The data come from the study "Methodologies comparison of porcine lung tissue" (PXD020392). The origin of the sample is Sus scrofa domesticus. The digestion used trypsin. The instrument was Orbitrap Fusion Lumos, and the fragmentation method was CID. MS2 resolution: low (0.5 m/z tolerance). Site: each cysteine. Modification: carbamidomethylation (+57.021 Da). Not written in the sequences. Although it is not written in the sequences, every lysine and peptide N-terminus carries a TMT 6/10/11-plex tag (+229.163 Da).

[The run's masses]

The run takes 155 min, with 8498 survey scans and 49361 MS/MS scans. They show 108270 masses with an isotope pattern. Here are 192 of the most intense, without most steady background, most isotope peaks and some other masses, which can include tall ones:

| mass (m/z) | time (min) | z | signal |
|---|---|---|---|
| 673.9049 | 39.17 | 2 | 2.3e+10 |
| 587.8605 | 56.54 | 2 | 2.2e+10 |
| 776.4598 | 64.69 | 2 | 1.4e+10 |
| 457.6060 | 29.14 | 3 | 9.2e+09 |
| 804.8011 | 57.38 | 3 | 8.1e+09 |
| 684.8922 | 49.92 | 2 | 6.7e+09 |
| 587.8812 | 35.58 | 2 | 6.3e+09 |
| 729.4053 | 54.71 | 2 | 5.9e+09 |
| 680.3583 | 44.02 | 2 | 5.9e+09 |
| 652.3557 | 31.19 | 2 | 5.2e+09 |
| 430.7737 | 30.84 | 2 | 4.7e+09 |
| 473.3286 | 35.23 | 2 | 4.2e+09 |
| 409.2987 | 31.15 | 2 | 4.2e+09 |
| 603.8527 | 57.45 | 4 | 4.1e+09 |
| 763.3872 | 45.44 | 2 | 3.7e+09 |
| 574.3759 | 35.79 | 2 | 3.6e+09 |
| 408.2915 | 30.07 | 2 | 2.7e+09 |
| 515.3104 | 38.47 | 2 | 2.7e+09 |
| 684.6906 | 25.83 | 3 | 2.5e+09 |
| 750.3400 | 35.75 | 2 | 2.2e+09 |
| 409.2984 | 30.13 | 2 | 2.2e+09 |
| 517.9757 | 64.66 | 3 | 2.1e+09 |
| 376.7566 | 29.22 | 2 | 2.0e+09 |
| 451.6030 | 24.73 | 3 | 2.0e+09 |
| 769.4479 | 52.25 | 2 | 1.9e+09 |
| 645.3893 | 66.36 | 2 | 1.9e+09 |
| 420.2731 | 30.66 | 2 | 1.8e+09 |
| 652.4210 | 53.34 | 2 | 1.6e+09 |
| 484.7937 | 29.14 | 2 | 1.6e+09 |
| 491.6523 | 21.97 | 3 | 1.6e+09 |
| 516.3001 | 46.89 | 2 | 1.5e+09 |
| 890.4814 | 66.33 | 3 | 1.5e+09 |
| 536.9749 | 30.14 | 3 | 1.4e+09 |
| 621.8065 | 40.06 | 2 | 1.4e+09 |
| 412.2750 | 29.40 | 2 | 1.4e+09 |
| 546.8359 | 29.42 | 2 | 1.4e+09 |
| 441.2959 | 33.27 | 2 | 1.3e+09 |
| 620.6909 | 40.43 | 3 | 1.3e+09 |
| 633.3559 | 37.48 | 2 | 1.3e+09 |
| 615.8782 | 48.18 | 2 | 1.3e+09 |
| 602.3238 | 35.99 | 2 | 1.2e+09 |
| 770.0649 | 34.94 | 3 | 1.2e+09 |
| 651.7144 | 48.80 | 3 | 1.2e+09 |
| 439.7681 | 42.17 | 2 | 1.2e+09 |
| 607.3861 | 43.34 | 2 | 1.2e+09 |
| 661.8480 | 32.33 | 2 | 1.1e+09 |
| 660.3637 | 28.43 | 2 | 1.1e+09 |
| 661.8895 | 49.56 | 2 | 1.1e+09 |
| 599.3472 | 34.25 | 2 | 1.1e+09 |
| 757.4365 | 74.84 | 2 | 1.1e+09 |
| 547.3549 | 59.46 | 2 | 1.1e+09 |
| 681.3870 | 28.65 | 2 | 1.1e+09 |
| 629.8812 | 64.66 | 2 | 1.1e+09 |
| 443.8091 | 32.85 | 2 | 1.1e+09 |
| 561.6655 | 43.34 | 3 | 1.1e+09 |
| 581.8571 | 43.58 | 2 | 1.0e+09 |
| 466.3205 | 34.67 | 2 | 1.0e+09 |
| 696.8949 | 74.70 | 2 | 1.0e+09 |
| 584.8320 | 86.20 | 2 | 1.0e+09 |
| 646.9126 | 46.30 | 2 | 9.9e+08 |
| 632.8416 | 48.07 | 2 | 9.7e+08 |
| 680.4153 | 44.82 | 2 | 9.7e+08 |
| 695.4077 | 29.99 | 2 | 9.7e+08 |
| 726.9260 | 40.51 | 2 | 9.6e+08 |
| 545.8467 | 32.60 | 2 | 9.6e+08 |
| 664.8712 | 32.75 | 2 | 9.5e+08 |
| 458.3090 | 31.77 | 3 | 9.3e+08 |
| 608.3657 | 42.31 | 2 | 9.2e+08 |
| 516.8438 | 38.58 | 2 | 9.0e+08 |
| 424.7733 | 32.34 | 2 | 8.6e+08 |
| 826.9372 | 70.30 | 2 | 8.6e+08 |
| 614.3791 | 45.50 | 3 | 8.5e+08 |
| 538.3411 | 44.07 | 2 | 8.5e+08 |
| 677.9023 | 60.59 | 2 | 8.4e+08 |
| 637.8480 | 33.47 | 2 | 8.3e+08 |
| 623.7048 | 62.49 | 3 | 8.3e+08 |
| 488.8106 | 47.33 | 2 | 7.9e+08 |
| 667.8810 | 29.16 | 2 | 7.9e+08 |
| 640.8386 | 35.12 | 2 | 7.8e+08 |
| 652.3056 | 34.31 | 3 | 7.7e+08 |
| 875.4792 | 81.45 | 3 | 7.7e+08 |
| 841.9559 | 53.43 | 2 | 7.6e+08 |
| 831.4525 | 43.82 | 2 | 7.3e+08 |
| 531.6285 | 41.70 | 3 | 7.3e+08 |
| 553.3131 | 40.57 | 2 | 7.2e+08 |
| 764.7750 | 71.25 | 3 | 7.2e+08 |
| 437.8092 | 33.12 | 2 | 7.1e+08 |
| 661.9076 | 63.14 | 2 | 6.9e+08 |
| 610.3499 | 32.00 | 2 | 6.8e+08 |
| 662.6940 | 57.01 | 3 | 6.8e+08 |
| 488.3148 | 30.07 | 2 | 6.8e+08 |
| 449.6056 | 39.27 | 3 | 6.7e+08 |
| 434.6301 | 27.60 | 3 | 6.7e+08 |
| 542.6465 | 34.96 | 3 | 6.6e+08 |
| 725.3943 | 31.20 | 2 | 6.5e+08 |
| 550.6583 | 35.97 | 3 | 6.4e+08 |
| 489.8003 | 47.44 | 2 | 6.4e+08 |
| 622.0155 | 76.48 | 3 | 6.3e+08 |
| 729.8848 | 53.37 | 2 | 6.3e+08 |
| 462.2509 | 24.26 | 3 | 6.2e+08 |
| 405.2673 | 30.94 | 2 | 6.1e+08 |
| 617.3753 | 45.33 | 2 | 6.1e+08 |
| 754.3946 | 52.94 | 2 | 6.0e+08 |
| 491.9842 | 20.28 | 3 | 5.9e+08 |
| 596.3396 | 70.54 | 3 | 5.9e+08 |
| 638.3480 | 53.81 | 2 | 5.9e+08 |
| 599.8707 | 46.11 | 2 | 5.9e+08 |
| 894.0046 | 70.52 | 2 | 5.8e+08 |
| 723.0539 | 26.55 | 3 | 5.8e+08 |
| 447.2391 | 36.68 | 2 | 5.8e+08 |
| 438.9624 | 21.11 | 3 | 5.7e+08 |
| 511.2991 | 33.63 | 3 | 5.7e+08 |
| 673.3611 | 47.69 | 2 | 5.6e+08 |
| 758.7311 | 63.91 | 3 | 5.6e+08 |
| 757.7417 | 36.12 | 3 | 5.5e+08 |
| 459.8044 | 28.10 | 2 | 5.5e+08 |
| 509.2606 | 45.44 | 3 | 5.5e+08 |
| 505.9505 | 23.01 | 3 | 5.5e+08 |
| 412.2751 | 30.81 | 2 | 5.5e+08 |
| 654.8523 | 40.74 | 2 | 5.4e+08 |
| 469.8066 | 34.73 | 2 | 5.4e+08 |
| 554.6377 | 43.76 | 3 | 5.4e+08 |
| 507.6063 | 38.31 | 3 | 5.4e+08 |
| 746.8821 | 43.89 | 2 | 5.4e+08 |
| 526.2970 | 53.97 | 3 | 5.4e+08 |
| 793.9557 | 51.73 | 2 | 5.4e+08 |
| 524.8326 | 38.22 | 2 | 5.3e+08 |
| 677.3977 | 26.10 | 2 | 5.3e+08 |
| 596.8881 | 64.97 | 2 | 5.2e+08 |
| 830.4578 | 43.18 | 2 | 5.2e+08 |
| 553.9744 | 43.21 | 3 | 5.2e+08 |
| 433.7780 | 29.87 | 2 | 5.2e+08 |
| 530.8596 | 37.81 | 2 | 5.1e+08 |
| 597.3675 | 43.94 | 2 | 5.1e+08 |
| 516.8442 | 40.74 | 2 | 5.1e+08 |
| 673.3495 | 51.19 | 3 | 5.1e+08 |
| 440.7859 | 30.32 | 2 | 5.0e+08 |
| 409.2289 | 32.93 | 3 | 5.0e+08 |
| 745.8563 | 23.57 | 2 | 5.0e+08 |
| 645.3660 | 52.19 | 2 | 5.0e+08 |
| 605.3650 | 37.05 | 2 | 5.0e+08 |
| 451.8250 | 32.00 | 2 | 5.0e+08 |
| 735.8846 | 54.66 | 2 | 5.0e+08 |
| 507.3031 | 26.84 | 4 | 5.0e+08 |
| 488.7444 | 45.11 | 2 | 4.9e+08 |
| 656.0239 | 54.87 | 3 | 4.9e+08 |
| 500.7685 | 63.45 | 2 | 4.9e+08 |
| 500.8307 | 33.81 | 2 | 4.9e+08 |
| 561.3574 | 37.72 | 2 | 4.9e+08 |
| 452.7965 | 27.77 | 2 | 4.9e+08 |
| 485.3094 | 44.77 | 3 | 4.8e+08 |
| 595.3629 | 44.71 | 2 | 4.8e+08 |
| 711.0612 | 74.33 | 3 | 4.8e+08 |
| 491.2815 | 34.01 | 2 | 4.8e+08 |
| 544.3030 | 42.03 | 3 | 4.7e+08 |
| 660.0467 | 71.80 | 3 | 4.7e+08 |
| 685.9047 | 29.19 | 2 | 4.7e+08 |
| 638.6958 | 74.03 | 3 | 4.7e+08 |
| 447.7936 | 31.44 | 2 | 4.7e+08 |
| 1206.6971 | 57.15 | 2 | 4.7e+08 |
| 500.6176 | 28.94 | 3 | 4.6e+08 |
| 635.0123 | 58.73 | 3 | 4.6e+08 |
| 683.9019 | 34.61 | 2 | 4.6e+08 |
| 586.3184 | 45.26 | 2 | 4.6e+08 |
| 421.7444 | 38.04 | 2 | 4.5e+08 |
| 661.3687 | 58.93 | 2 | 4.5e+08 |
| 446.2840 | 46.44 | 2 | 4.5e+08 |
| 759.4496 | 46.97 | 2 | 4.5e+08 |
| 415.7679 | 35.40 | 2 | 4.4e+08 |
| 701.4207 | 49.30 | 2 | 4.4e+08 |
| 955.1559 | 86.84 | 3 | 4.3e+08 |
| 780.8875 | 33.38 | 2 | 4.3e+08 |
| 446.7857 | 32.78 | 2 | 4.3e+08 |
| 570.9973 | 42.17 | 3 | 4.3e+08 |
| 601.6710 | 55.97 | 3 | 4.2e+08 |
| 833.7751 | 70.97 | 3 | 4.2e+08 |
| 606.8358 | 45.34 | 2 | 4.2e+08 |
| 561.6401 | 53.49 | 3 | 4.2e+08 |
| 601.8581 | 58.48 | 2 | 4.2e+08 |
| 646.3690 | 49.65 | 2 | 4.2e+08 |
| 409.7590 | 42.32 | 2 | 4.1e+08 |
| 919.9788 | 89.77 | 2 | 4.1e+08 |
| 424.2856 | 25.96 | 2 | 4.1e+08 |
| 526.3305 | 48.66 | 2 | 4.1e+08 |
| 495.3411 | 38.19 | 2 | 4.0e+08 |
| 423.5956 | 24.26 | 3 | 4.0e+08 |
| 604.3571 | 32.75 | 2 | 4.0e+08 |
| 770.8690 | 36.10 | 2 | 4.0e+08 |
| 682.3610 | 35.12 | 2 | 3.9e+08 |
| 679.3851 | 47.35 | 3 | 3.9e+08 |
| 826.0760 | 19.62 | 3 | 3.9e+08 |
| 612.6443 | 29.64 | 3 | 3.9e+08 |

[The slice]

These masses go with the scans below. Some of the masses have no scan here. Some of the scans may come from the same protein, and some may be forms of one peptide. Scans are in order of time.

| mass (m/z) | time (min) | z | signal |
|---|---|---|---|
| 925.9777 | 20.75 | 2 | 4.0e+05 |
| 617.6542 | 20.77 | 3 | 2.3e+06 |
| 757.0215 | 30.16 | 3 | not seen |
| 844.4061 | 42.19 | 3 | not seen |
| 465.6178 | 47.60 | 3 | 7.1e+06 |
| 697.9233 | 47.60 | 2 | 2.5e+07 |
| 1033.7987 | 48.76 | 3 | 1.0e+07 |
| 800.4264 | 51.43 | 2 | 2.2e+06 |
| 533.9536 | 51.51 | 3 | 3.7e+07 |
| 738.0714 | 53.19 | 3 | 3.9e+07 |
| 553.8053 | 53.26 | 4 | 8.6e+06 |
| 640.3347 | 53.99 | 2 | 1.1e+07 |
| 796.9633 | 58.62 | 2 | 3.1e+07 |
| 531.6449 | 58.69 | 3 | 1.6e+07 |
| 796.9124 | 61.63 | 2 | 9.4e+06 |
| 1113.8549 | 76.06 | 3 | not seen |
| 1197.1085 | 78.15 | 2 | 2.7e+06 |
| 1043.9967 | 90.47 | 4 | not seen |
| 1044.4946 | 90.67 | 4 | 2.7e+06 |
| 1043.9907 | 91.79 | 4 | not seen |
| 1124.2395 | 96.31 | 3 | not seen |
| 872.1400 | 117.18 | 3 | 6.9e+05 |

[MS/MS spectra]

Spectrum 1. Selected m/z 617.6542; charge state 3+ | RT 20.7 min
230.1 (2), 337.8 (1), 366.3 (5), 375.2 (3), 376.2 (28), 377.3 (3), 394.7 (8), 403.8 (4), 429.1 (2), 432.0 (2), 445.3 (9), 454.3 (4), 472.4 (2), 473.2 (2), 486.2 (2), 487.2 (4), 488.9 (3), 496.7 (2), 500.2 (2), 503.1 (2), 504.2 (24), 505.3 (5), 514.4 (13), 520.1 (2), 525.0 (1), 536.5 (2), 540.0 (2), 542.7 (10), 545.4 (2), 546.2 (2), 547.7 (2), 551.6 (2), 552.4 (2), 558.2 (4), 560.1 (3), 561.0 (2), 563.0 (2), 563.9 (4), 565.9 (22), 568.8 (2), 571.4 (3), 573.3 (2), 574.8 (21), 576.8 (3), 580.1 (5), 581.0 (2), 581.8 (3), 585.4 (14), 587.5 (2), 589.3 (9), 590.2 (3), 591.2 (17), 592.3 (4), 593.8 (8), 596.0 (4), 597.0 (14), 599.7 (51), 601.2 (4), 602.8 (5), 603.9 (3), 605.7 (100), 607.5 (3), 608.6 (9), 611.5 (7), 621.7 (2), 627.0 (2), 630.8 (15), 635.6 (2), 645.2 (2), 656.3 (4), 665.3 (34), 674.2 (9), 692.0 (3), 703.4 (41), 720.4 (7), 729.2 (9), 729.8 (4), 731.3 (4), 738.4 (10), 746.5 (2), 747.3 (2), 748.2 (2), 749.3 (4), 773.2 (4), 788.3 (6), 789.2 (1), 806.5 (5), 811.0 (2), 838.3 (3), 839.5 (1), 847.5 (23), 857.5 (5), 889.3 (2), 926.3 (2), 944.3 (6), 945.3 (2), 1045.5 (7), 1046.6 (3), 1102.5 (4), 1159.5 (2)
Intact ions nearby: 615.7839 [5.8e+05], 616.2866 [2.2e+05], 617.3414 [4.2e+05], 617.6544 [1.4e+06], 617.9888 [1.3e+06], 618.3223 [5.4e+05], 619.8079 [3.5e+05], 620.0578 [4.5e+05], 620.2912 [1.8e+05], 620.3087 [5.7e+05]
Fragment annotation:
376.2 y1
377.3 y1 iso1
445.3 b2
454.3 y7^2
504.2 y2
505.3 y2 iso1
514.4 b8-H2O^2
542.7 b9-H2O^2
565.9 y10-H2O^2
574.8 y10^2
591.2 y3
592.3 y3 iso1
665.3 b12-H2O^2
674.2 b12^2 or y4-H2O
703.4 b4
738.4 b13^2
806.5 y6
857.5 b6
1045.5 b8
1046.6 b8 iso1
1102.5 b9
Putative IDs: {"SQEEPGSTGGTSQK": 0.99}
From: Rho GTPase activating protein 31 (ARHGAP31, A0A4X1T2Y1)

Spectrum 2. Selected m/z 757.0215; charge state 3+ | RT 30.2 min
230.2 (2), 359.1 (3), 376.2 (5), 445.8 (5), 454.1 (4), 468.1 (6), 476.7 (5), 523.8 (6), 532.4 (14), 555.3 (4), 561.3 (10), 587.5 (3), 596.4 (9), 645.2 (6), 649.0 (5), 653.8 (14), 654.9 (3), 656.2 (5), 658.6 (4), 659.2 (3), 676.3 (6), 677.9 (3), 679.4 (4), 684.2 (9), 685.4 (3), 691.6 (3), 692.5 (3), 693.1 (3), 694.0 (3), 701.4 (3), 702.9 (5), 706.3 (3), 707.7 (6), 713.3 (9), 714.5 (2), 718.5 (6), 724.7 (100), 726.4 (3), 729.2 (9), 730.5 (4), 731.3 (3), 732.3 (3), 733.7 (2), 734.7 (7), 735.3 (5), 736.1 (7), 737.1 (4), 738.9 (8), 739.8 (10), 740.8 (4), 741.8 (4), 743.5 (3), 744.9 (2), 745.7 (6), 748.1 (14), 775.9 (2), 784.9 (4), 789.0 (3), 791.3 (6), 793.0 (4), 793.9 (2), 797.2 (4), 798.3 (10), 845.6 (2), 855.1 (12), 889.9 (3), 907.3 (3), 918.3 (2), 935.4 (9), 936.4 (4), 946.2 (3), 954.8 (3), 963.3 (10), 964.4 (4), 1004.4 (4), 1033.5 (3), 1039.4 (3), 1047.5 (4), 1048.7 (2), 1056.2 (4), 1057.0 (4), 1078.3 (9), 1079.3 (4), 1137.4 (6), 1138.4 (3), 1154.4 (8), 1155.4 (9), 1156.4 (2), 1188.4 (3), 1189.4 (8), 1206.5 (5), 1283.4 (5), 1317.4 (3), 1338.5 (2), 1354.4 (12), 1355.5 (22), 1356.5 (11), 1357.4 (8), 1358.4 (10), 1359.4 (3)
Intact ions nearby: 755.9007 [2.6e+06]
Fragment annotation:
532.4 b7^2
555.3 b3
561.3 y5
596.4 b8^2
653.8 b9^2
676.3 y6
684.2 b4
685.4 b4 iso1
739.8 b11^2
791.3 y7
797.2 b12^2
798.3 b5
855.1 b13^2
935.4 b6
936.4 b6 iso1
954.8 b15^2
963.3 y9
964.4 y9 iso1
1004.4 b16^2
1078.3 y10
1079.3 y10 iso1
1189.4 y11-NH3
1206.5 y11
Putative IDs: {"PVEENHQQDGDDDSLVSR": 0.99}
From: Nuclear pore complex protein Nup98-Nup96 (A0A480LXH8)

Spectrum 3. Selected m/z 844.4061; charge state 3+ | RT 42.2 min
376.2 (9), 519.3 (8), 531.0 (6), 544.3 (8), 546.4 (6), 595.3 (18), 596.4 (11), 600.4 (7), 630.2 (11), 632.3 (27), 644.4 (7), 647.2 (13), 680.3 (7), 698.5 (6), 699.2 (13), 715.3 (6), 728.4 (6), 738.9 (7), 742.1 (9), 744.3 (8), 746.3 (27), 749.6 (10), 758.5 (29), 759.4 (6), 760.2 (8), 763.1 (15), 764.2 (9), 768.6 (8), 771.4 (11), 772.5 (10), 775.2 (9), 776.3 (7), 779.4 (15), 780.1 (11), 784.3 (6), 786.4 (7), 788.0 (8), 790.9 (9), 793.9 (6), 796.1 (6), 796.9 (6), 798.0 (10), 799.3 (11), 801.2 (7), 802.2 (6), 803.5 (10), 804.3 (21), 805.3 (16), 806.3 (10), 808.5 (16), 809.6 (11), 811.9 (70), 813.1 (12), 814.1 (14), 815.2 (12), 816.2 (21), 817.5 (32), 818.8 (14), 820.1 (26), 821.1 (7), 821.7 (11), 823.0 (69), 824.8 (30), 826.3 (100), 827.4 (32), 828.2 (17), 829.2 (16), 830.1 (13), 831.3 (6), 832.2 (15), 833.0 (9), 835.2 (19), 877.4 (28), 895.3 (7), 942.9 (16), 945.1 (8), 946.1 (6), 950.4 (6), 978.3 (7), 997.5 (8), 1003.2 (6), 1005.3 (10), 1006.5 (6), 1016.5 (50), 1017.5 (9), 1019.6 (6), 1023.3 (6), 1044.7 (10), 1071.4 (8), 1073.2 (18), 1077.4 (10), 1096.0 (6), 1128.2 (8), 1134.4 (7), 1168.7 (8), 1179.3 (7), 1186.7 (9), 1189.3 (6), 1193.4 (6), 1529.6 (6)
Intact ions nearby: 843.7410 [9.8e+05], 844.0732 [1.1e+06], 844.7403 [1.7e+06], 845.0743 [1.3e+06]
Fragment annotation:
519.3 y4
544.3 a4
647.2 y5
758.5 y14^2
760.2 y6
793.9 y15^2
877.4 b16-H2O^2
942.9 b17^2
1005.3 y9
1006.5 y9 iso1
1016.5 b8
1017.5 b8 iso1
1071.4 b19^2 or y20-H2O^2
1134.4 y10
1179.3 b21^2
Putative IDs: {"AAAEEDEAPGQVESSALQENTR": 0.90}
From: Rho GTPase activating protein 31 (ARHGAP31, A0A4X1T2Y1)

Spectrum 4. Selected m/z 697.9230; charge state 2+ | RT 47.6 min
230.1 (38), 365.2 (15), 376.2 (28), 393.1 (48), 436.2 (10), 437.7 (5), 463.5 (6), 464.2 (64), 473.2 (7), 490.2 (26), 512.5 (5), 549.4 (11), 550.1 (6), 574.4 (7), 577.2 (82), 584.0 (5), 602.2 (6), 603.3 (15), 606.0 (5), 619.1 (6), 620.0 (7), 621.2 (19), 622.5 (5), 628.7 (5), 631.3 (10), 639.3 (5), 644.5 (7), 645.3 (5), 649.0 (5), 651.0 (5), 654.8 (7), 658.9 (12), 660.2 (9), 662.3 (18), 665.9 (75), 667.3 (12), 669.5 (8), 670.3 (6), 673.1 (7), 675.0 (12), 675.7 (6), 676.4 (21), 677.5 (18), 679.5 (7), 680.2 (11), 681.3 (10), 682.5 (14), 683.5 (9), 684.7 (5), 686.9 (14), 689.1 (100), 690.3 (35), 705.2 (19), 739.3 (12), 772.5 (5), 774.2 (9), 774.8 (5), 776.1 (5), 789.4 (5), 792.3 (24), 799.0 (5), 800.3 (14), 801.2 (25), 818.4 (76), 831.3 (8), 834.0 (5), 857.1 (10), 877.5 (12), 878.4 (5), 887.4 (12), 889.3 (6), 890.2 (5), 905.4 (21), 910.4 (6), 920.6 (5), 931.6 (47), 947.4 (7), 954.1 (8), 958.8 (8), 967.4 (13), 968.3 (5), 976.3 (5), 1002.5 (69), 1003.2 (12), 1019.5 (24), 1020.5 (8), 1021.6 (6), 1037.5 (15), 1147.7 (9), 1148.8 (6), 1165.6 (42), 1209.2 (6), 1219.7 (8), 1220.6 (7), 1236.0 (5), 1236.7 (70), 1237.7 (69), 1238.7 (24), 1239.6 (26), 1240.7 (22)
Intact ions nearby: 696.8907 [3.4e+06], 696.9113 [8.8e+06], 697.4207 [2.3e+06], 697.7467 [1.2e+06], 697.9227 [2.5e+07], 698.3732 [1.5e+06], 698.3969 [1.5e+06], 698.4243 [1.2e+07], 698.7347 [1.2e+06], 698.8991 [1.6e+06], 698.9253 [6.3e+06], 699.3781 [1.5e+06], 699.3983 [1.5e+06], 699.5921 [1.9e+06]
Fragment annotation:
365.2 a1
376.2 y1
393.1 b1
436.2 a2
464.2 b2
473.2 y2-NH3
490.2 y2
549.4 a3
577.2 b3
603.3 y3
689.1 p-H2O^2
690.3 y4
705.2 b4
792.3 b5
818.4 y5
887.4 b6-H2O
905.4 b6
931.6 y6
1002.5 y7
1019.5 b7
1020.5 b7 iso1
Putative IDs: {"YAIQSLNK": 0.99}
From: Short/branched chain specific acyl-CoA dehydrogenase, mitochondrial (ACADSB, A0A4X1SF08)

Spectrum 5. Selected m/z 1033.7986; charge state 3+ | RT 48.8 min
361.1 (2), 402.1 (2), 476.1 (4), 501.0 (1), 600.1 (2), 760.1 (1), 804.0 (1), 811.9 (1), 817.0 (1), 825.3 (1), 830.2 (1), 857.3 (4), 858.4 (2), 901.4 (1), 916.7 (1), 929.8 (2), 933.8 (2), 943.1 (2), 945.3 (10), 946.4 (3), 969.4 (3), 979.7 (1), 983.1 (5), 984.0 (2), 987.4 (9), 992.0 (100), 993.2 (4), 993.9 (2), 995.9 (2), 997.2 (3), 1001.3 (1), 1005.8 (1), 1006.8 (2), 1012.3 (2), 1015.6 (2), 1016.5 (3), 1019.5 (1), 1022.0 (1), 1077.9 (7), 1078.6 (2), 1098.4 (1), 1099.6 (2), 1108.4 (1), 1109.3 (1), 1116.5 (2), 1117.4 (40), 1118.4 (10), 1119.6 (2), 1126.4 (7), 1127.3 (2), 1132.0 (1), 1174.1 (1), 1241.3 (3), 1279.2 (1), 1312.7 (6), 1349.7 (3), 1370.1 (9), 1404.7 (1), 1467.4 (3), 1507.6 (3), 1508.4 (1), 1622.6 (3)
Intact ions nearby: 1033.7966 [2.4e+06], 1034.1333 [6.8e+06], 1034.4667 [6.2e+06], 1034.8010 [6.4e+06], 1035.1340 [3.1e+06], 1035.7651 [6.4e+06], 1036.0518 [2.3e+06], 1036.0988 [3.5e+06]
Fragment annotation:
361.1 y3
402.1 b2
476.1 y4
945.3 b7
946.4 b7 iso1
987.4 b16^2
992.0 y16^2
997.2 y8
1077.9 y18^2
1117.4 b9
1118.4 b9 iso1
1126.4 y9
1127.3 y9 iso1
1312.7 b21^2
1349.7 y23^2
1370.1 b22^2
1467.4 y12
Putative IDs: {"GDVVTEDGDPYVRPEDENYEDDSVR": 0.99}
From: Dystrobrevin alpha (DTNA, A0A8D0QKB7)

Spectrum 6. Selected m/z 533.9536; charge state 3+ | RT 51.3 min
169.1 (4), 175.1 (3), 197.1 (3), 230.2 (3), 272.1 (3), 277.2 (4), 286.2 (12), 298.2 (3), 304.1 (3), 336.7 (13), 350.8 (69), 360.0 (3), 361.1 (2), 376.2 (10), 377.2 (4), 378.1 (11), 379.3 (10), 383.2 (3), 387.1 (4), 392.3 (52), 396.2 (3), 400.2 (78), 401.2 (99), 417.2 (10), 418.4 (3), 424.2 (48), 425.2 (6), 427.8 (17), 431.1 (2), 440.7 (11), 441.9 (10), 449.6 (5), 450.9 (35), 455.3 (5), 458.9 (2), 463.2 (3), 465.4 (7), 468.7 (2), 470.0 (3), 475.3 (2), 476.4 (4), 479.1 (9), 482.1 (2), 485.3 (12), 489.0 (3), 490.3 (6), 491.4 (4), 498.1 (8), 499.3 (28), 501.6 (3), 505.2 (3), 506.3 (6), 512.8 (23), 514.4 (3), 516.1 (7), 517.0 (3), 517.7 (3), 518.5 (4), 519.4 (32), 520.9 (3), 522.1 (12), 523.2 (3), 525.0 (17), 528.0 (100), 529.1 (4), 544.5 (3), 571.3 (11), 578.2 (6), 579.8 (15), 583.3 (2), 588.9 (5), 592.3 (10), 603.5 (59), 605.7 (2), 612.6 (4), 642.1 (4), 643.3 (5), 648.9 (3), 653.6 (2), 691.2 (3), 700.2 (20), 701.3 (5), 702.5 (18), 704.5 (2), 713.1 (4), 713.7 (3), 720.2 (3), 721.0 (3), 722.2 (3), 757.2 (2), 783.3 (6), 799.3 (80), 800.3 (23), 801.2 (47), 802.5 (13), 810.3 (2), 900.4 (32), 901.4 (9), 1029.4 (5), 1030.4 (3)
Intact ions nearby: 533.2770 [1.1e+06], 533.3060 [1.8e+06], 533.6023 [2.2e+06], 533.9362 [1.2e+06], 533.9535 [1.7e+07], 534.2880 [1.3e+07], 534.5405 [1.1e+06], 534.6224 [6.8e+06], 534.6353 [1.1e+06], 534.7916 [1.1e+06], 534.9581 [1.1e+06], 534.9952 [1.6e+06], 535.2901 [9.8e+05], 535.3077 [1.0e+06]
Fragment annotation:
175.1 y1
286.2 b3^2
304.1 y2
350.8 b4^2
392.3 b5-H2O^2
396.2 a2
400.2 y6^2
401.2 b5^2
417.2 y3
418.4 y3 iso1
424.2 b2
425.2 b2 iso1
440.7 b6-H2O^2
449.6 b6^2
450.9 y7^2
499.3 b7^2
528.0 p-H2O^3
571.3 b3
579.8 y9-H2O^2
592.3 b8^2
700.2 b4
701.3 b4 iso1
783.3 b5-H2O
799.3 y6
800.3 y6 iso1
801.2 b5
900.4 y7
901.4 y7 iso1
1029.4 y8
1030.4 y8 iso1
Putative IDs: {"GHFETPVWIER": 0.99}
From: Neutral alpha-glucosidase AB (GANAB, P79403)

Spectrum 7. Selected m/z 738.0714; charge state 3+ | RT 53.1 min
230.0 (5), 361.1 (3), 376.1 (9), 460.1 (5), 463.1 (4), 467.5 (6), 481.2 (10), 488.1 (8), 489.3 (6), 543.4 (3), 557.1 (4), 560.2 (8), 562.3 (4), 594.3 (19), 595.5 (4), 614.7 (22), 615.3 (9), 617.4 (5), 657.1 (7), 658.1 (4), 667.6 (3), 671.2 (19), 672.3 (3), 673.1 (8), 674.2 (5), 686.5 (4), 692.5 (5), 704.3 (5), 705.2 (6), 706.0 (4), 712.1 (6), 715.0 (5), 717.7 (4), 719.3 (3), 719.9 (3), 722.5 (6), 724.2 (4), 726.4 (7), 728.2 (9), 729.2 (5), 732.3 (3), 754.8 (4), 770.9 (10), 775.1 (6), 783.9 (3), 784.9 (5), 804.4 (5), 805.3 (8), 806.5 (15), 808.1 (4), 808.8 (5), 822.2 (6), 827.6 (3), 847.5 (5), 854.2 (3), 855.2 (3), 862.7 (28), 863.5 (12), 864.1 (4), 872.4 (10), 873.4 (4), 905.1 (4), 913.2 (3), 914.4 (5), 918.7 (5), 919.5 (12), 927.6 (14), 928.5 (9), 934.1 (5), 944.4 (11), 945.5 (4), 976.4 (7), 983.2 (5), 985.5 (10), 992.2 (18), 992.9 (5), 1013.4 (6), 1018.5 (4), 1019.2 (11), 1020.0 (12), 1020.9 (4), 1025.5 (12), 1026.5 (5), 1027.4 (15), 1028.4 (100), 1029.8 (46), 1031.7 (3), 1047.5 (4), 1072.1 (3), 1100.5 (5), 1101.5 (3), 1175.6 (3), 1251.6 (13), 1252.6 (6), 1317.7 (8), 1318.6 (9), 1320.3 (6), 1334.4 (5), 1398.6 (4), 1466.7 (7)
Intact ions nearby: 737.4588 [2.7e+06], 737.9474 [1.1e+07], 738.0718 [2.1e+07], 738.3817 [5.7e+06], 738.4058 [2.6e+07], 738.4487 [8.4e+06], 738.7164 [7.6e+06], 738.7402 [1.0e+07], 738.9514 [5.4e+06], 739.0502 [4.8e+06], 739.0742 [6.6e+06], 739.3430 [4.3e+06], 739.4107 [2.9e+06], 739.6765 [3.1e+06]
Fragment annotation:
376.1 y1
460.1 a2
481.2 b6^2
488.1 b2
594.3 b8^2
617.4 y3
805.3 b5
806.5 y12^2
863.5 y13^2
927.6 y14^2
944.4 b6-NH3
945.5 b6-NH3 iso1
1025.5 y7
1026.5 y7 iso1
1251.6 y9
1252.6 y9 iso1
Putative IDs: {"EELGFRPEYSASQLK": 0.99}
From: Poly [ADP-ribose] polymerase (PARP1, A0A0B8RZA8)

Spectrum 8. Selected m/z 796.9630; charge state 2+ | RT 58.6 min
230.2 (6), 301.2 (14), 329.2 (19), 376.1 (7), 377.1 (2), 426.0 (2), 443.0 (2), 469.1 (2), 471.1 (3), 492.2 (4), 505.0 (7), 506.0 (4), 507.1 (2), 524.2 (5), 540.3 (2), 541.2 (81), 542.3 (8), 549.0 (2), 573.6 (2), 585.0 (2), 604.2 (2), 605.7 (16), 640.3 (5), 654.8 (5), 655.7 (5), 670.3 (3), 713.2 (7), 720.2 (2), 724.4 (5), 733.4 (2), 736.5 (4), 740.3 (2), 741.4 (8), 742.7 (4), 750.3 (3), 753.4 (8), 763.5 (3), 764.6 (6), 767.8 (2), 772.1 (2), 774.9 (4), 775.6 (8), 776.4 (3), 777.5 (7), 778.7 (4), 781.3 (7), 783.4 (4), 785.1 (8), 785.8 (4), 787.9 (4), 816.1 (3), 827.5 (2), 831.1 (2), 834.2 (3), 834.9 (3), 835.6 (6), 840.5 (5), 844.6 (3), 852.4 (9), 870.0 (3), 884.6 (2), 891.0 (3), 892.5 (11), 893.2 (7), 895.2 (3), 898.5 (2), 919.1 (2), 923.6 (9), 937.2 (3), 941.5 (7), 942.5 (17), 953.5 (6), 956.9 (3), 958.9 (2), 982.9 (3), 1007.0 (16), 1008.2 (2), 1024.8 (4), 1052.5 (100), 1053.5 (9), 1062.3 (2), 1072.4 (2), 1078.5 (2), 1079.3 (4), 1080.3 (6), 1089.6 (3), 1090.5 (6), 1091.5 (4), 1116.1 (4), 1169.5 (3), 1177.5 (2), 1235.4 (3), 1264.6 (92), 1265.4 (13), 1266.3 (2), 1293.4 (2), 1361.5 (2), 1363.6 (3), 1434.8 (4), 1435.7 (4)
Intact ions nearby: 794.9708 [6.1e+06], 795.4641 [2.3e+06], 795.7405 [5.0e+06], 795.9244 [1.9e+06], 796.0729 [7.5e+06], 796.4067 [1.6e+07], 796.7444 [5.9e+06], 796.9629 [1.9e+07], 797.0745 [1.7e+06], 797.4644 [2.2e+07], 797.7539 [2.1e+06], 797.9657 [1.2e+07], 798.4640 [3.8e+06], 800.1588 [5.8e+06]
Fragment annotation:
301.2 a1
329.2 b1
541.2 y5 or b3
640.3 b4
670.3 y6
724.4 y7-NH3
741.4 y7
753.4 b5
840.5 y8
852.4 b6
923.6 b7
953.5 y9
1052.5 y10
1053.5 y10 iso1
1264.6 y12
1265.4 y12 iso1
Putative IDs: {"VPDVLVAEPPTAR": 0.99}
From: Neutral alpha-glucosidase AB (GANAB, P79403)

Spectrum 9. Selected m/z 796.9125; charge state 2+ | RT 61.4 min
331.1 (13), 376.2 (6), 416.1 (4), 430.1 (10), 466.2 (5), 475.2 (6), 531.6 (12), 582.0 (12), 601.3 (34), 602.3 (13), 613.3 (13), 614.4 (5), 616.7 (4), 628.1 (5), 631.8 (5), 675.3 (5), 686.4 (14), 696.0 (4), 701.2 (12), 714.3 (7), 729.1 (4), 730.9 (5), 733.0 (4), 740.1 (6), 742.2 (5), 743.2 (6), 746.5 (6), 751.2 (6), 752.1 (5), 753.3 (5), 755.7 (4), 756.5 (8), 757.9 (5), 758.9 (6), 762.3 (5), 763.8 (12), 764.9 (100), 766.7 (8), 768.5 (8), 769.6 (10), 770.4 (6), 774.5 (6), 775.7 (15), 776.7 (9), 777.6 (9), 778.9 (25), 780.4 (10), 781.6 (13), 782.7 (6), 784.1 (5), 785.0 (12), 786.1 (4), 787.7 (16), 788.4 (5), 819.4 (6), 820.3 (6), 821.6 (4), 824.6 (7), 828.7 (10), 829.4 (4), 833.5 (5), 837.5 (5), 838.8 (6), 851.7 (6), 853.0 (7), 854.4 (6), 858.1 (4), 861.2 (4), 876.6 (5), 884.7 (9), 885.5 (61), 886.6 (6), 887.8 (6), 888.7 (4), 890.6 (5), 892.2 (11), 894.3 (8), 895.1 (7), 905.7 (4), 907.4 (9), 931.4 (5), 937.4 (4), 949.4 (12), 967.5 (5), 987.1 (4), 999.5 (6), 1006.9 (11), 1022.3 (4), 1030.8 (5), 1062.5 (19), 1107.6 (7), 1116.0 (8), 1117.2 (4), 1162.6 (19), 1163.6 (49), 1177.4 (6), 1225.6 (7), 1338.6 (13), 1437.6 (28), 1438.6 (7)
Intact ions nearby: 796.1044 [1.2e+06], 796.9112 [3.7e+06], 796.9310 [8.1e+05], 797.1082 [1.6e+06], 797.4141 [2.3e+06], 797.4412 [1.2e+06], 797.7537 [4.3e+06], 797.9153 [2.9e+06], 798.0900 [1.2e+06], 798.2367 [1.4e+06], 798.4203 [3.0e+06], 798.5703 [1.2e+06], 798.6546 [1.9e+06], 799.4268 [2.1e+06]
Fragment annotation:
416.1 b2
701.2 b5
787.7 p-H2O^2
892.2 y7
931.4 b7-H2O
949.4 b7
1062.5 b8
1177.4 y10
1225.6 b9
1338.6 b10
1437.6 b11
1438.6 b11 iso1
Putative IDs: {"ADIGDTM[Oxidation]IYLVH": 0.90}
From: Leucine--tRNA ligase, cytoplasmic (A0A8D1M3I6)

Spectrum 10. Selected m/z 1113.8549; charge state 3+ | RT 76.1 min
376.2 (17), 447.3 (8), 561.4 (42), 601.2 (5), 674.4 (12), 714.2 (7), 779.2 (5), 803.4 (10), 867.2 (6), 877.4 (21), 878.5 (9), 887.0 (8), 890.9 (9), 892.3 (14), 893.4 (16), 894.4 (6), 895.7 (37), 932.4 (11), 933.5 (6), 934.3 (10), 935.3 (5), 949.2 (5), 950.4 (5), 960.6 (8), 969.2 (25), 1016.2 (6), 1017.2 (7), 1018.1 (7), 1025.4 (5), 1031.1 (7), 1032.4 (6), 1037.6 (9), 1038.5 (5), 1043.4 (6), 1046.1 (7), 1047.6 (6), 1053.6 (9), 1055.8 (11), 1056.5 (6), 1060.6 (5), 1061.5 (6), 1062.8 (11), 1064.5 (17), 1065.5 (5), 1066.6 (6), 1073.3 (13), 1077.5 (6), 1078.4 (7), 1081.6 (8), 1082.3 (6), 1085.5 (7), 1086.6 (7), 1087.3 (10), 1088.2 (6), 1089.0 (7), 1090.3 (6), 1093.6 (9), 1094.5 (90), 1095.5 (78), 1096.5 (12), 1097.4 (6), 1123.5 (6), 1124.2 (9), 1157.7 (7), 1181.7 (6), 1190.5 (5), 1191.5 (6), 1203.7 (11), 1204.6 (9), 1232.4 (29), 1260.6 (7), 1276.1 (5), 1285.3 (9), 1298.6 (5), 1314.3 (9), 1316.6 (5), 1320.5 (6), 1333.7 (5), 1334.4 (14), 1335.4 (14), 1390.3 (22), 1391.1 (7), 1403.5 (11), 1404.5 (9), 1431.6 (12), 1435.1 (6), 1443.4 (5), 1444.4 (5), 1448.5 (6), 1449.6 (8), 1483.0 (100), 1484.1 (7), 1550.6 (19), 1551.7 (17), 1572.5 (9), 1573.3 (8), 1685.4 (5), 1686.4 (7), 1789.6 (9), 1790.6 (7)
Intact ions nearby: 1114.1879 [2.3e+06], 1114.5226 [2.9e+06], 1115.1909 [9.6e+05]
Fragment annotation:
376.2 y1
447.3 y2
561.4 y3
601.2 b3
674.4 y4
714.2 b4
803.4 y5
877.4 b5
878.5 b5 iso1
895.7 y13^2
932.4 y6
933.5 y6 iso1
934.3 b6
935.3 b6 iso1
969.2 y14^2
1043.4 y7-H2O
1061.5 y7
1094.5 b7
1095.5 b7 iso1
1123.5 y17^2
1190.5 y8
1191.5 b8
1203.7 y18^2
1232.4 y19^2
1333.7 b20^2
1390.3 b21^2
1403.5 b10
1404.5 b10 iso1
1431.6 y10-NH3
1448.5 y10
1483.0 b23^2
1550.6 b11
1551.7 b11 iso1
1789.6 y13
1790.6 y13 iso1
Putative IDs: {"EIELYGCPPDFPDEEEEEEEINAK": 0.99}
From: Leucine--tRNA ligase, cytoplasmic (A0A8D1M3I6)

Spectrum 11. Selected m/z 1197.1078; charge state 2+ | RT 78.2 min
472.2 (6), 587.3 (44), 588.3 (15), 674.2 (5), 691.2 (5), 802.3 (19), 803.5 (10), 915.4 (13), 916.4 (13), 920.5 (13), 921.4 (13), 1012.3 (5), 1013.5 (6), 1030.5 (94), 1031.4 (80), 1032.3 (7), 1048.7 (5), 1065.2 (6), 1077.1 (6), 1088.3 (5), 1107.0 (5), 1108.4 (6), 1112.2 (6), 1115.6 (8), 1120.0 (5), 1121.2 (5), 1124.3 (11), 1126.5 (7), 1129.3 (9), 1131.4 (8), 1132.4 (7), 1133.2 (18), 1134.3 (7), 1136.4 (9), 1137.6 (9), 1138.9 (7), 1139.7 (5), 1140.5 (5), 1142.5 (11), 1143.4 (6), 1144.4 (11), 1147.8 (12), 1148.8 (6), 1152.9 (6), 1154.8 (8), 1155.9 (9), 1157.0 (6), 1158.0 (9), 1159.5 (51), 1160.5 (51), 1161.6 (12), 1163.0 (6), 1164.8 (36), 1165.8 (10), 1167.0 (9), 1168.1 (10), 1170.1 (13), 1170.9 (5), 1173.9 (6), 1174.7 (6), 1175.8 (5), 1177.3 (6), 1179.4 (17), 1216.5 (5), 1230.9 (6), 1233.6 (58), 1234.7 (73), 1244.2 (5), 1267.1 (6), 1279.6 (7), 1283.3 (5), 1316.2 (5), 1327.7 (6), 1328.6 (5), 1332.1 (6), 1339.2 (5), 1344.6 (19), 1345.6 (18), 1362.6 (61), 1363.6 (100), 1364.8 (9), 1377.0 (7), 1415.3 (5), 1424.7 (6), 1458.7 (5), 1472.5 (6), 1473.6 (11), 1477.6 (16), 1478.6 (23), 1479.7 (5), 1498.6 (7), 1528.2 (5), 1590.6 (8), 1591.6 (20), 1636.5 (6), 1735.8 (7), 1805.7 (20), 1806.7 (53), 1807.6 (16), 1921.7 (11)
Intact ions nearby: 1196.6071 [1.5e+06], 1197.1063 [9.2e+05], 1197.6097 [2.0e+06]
Fragment annotation:
472.2 b2
587.3 b3
588.3 b3 iso1
674.2 b4
802.3 b5
803.5 b5 iso1
915.4 b6
920.5 y7
1012.3 b7-H2O
1013.5 b7-NH3
1030.5 b7
1131.4 a8
1142.5 b8-NH3
1143.4 b8-NH3 iso1
1159.5 b8
1216.5 y10-NH3
1233.6 y10
1344.6 y11-H2O
1362.6 y11
1472.5 b11
1477.6 y12
1590.6 y13
Putative IDs: {"ELDSQLDEPSEYVQILER picked at isotope +1": 0.98}
From: Nuclear pore complex protein Nup98-Nup96 (A0A480LXH8)

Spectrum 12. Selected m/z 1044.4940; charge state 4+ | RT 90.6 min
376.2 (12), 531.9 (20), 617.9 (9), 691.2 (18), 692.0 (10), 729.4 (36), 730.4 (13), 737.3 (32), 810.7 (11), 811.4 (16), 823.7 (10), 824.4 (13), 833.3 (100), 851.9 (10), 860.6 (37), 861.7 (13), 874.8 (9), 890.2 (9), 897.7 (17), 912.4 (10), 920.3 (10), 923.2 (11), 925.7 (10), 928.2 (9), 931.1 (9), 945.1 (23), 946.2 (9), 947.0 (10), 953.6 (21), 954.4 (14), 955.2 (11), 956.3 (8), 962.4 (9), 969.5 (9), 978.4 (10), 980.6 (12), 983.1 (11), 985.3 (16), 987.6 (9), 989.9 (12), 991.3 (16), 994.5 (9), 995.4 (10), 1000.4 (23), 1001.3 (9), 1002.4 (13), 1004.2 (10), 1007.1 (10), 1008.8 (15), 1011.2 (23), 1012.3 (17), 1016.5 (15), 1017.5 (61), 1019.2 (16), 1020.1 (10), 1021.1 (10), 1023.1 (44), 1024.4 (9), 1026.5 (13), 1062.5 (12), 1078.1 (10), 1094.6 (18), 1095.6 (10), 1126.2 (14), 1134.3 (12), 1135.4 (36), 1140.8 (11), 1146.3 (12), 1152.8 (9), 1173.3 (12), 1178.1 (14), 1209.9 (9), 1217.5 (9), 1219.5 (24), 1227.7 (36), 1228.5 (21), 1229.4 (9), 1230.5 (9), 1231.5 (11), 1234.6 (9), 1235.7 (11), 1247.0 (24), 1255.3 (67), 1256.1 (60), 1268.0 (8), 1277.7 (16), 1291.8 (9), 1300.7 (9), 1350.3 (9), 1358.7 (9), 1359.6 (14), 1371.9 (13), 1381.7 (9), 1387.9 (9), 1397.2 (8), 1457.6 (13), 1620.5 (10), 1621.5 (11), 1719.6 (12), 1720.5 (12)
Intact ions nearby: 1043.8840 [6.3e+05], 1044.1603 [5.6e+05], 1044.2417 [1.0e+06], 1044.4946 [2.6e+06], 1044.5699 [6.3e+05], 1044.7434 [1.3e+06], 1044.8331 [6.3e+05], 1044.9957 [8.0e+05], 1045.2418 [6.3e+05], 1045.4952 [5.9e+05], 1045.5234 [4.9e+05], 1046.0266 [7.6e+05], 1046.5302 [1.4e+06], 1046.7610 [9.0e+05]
Fragment annotation:
376.2 y1
531.9 y7^2
729.4 b11^2
737.3 y4
833.3 y13^2
860.6 b13^2
897.7 y14^2
912.4 b5
969.5 b6
1062.5 y7
1227.7 y19^2
1230.5 b9
1234.6 y9
1255.3 b19^2
1358.7 y21^2
1381.7 y10
1457.6 b11
Putative IDs: {"FENYEGSSSNLYVWNDMNEPSVFN[Deamidated]GPEVTM[Oxidation]LK picked at isotope +2": 0.80}
From: Neutral alpha-glucosidase AB (GANAB, P79403), if the peptide is right

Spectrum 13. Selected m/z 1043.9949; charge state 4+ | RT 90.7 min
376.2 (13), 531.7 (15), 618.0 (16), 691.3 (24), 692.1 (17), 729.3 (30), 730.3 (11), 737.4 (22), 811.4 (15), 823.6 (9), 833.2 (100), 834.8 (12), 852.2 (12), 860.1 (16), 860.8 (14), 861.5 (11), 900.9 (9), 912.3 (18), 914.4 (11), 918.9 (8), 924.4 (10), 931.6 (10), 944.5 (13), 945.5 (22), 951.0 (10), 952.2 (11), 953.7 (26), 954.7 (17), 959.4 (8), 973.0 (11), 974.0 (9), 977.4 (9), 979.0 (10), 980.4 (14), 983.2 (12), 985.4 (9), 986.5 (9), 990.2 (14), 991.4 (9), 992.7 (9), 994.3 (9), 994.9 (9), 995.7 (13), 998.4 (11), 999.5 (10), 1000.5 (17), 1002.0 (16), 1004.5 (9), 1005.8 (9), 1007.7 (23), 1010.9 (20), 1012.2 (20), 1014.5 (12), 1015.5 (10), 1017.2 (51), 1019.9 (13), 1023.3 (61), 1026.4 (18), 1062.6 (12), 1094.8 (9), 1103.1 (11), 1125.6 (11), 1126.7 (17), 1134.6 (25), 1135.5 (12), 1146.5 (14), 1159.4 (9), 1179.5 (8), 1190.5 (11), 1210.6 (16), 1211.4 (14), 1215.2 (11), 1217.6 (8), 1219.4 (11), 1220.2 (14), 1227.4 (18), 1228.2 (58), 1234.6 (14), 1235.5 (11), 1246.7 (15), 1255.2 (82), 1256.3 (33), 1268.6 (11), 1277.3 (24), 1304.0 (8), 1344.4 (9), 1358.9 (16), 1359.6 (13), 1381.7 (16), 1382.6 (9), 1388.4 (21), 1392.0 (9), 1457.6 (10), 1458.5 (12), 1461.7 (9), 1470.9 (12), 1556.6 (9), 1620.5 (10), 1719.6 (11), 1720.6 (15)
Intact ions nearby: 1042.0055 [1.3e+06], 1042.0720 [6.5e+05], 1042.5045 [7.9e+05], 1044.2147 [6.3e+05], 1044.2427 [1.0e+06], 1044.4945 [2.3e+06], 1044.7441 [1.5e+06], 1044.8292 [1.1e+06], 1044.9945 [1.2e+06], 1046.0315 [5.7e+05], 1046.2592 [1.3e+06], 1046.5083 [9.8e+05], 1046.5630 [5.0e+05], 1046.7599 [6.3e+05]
Fragment annotation:
376.2 y1
737.4 y4
833.2 y13^2
912.3 b5
1019.9 y16^2
1062.6 y7
1134.6 y18^2
1190.5 b18^2
1217.6 y9-NH3
1234.6 y9
1235.5 y9 iso1
1255.2 b19^2
1277.3 y20^2
1358.9 y21^2
1381.7 y10
1382.6 y10 iso1
1457.6 b11
Putative IDs: {"FENYEGSSSNLYVWNDMNEPSVFN[Deamidated]GPEVTM[Oxidation]LK": 0.85}
From: Neutral alpha-glucosidase AB (GANAB, P79403)

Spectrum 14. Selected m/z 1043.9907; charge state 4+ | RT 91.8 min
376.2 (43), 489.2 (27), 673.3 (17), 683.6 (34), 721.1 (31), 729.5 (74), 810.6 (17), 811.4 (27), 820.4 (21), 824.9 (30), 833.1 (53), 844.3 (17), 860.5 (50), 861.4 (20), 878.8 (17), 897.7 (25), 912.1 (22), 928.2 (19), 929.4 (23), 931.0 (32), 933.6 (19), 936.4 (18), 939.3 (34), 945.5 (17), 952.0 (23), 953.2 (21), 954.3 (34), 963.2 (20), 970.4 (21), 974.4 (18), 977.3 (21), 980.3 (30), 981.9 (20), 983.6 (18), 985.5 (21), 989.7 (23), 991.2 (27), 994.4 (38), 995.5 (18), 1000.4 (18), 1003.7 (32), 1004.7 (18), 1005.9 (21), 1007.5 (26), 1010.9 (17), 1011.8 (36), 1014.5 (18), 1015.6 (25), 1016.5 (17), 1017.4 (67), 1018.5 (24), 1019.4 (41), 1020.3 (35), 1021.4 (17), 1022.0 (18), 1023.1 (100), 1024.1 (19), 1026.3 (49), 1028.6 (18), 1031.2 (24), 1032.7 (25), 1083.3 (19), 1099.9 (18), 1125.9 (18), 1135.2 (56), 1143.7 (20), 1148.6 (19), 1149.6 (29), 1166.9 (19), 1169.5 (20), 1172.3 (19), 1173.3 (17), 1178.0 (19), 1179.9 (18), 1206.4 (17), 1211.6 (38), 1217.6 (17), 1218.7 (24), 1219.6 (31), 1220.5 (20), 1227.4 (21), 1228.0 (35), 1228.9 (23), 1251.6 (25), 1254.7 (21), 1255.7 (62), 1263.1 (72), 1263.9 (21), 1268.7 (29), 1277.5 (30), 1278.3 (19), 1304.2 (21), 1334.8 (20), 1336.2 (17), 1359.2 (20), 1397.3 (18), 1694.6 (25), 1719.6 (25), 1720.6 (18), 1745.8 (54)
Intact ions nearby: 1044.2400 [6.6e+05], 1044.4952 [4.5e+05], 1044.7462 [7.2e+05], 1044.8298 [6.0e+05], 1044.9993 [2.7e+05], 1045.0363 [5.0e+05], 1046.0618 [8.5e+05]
Fragment annotation:
376.2 y1
683.6 y10^2
729.5 b11^2
820.4 y5
1028.6 y7-H2O or a7
1143.7 b8
1218.7 y9
1228.0 y19^2
1263.1 b19^2
1277.5 y20^2
Putative IDs: {"FENYEGSSSNLYVWNDM[Oxidation]NEPSVFN[Deamidated]GPEVTMLK": 0.65, "FENYEGSSSNLYVWNDMNEP[Oxidation]SVFN[Deamidated]GPEVTMLK": 0.10}
From: Neutral alpha-glucosidase AB (GANAB, P79403), if the peptide is right

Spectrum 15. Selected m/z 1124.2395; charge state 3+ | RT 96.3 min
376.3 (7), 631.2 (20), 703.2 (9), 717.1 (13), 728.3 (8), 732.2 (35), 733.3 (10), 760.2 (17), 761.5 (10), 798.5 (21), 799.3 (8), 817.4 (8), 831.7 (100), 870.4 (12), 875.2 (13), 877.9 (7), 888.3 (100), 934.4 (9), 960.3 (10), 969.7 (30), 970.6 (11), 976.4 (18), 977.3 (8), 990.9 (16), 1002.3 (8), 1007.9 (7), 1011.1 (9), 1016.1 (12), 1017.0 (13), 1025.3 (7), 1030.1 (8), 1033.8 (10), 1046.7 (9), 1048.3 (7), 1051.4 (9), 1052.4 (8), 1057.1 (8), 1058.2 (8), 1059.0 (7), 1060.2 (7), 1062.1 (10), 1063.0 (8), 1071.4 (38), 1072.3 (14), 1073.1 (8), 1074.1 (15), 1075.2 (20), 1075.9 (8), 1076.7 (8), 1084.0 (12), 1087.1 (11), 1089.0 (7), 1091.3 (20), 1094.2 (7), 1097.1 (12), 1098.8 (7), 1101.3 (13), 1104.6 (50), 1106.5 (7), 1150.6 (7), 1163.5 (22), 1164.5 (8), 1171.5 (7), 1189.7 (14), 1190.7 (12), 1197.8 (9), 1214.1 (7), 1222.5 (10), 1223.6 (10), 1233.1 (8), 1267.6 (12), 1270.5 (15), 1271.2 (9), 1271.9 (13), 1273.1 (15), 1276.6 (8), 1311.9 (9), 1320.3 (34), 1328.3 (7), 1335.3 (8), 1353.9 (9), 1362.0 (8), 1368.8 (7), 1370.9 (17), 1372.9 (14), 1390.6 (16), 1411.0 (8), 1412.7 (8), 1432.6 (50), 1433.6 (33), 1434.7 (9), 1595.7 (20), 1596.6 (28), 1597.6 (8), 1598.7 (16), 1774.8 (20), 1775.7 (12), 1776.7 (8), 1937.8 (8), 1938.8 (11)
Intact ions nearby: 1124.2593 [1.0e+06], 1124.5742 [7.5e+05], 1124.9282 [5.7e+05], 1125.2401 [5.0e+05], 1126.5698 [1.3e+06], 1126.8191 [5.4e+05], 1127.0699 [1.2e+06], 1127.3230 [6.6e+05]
Fragment annotation:
631.2 y6
728.3 b5
732.2 y7
733.3 y7 iso1
877.9 b14^2
888.3 y9
934.4 b15^2
990.9 b16^2
1002.3 y18^2
1071.4 b8
1072.3 b8 iso1
1104.6 b18^2
1150.6 y21^2
1163.5 y11
1164.5 y11 iso1
1233.1 b20-H2O^2
1267.6 b10
1270.5 b21^2
1271.9 y23^2
1276.6 y12
1320.3 b22^2
1368.8 b11
1370.9 b23^2
1390.6 y13
1598.7 b28^2 or y15-H2O
Putative IDs: {"SNPEATNQPVTEQEILNIFQGVTGGDNLR": 0.90}
From: Integrator complex subunit 2 (A0A4X1SSL4)

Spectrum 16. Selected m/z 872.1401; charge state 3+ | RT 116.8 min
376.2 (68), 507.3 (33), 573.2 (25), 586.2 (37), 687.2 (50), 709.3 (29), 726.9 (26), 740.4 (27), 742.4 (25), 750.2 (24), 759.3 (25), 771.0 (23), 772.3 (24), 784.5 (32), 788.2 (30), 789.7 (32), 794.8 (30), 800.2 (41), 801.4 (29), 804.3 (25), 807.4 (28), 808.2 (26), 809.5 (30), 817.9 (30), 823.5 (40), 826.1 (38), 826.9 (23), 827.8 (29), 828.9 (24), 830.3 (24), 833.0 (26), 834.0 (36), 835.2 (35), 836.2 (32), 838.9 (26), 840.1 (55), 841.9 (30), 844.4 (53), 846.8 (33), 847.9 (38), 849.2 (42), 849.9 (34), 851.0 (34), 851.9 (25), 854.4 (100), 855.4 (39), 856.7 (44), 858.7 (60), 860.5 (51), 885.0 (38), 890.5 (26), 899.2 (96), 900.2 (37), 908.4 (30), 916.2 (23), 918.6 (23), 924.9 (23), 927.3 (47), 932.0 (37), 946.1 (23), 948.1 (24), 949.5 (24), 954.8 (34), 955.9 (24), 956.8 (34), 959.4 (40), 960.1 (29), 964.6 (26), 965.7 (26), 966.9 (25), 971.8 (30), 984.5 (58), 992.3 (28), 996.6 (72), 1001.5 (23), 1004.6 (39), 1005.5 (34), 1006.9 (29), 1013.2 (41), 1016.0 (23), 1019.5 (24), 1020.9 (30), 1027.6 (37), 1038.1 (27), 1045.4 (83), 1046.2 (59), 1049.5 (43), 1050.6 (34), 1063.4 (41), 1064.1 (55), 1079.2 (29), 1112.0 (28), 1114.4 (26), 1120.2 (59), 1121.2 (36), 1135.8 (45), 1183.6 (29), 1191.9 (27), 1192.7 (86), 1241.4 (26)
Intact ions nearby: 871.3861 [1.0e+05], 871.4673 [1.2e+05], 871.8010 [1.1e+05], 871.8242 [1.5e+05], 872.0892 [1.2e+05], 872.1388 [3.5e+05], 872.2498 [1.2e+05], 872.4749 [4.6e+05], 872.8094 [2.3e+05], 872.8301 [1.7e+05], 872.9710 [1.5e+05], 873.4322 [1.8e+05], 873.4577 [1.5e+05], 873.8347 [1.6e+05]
Fragment annotation:
573.2 y5
687.2 y6
772.3 b6
800.2 y7
858.7 b14^2
899.2 y8
900.2 y8 iso1
964.6 b16^2
984.5 b8
1006.9 y18^2
1079.2 b18^2
1114.4 y10
1135.8 b19^2
1191.9 b20^2
1241.4 b10-H2O
Putative IDs: {"VDASVALVCDLQNTVINDLIGR": 0.90}
From: Short/branched chain specific acyl-CoA dehydrogenase, mitochondrial (ACADSB, A0A4X1SF08)

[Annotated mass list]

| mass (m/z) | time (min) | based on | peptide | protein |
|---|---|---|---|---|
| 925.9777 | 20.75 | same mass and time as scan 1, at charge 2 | SQEEPGSTGGTSQK | ARHGAP31 |
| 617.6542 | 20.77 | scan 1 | SQEEPGSTGGTSQK | ARHGAP31 |
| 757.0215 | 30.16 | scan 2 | PVEENHQQDGDDDSLVSR | Nuclear pore complex protein Nup98-Nup96 (A0A480LXH8) |
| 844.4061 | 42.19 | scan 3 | AAAEEDEAPGQVESSALQENTR | ARHGAP31 |
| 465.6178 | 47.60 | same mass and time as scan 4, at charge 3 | YAIQSLNK | ACADSB |
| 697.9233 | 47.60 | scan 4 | YAIQSLNK | ACADSB |
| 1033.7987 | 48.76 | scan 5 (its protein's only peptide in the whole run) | GDVVTEDGDPYVRPEDENYEDDSVR | DTNA (rests on one peptide) |
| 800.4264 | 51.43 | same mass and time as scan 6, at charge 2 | GHFETPVWIER | GANAB |
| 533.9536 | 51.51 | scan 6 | GHFETPVWIER | GANAB |
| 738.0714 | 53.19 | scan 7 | EELGFRPEYSASQLK | PARP1 |
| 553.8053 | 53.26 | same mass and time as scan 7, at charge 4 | EELGFRPEYSASQLK | PARP1 |
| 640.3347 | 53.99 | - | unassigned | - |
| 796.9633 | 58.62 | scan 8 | VPDVLVAEPPTAR | GANAB |
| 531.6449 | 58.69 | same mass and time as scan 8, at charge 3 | VPDVLVAEPPTAR | GANAB |
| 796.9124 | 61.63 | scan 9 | ADIGDTM[Oxidation]IYLVH | Leucine--tRNA ligase, cytoplasmic (A0A8D1M3I6) |
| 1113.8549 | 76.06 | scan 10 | EIELYGCPPDFPDEEEEEEEINAK | Leucine--tRNA ligase, cytoplasmic (A0A8D1M3I6) |
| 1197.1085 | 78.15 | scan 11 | ELDSQLDEPSEYVQILER picked at isotope +1 | Nuclear pore complex protein Nup98-Nup96 (A0A480LXH8) |
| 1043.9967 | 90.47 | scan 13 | FENYEGSSSNLYVWNDMNEPSVFN[Deamidated]GPEVTM[Oxidation]LK | GANAB |
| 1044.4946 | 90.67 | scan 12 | FENYEGSSSNLYVWNDMNEPSVFN[Deamidated]GPEVTM[Oxidation]LK picked at isotope +2 (uncertain) | GANAB, if the peptide is right |
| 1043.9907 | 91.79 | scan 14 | FENYEGSSSNLYVWNDM[Oxidation]NEPSVFN[Deamidated]GPEVTMLK (uncertain) | GANAB, if the peptide is right |
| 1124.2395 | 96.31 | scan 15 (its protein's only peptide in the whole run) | SNPEATNQPVTEQEILNIFQGVTGGDNLR | Integrator complex subunit 2 (A0A4X1SSL4) (rests on one peptide) |
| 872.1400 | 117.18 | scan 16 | VDASVALVCDLQNTVINDLIGR | ACADSB |

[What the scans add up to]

- Scans 1 and 3: 2 peptides of Rho GTPase activating protein 31 (ARHGAP31, A0A4X1T2Y1). These scans cover residues 610-631 and 1241-1254 of its 1453 residues.
- Scans 2 and 11: 2 peptides of Nuclear pore complex protein Nup98-Nup96 (A0A480LXH8). These scans cover residues 640-657 and 1285-1302 of its 1817 residues.
- Scans 4 and 16: 2 peptides of Short/branched chain specific acyl-CoA dehydrogenase, mitochondrial (ACADSB, A0A4X1SF08). These scans cover residues 171-192 and 325-332 of its 472 residues.
- Scans 6, 8 and 13: 3 peptides of Neutral alpha-glucosidase AB (GANAB, P79403). These scans cover residues 115-127, 527-558 and 881-891 of its 944 residues. Scans 12 and 14 may belong here too.
- Scans 9 and 10: 2 peptides of Leucine--tRNA ligase, cytoplasmic (A0A8D1M3I6). These scans cover residues 146-169 and 1204-1215 of its 1215 residues.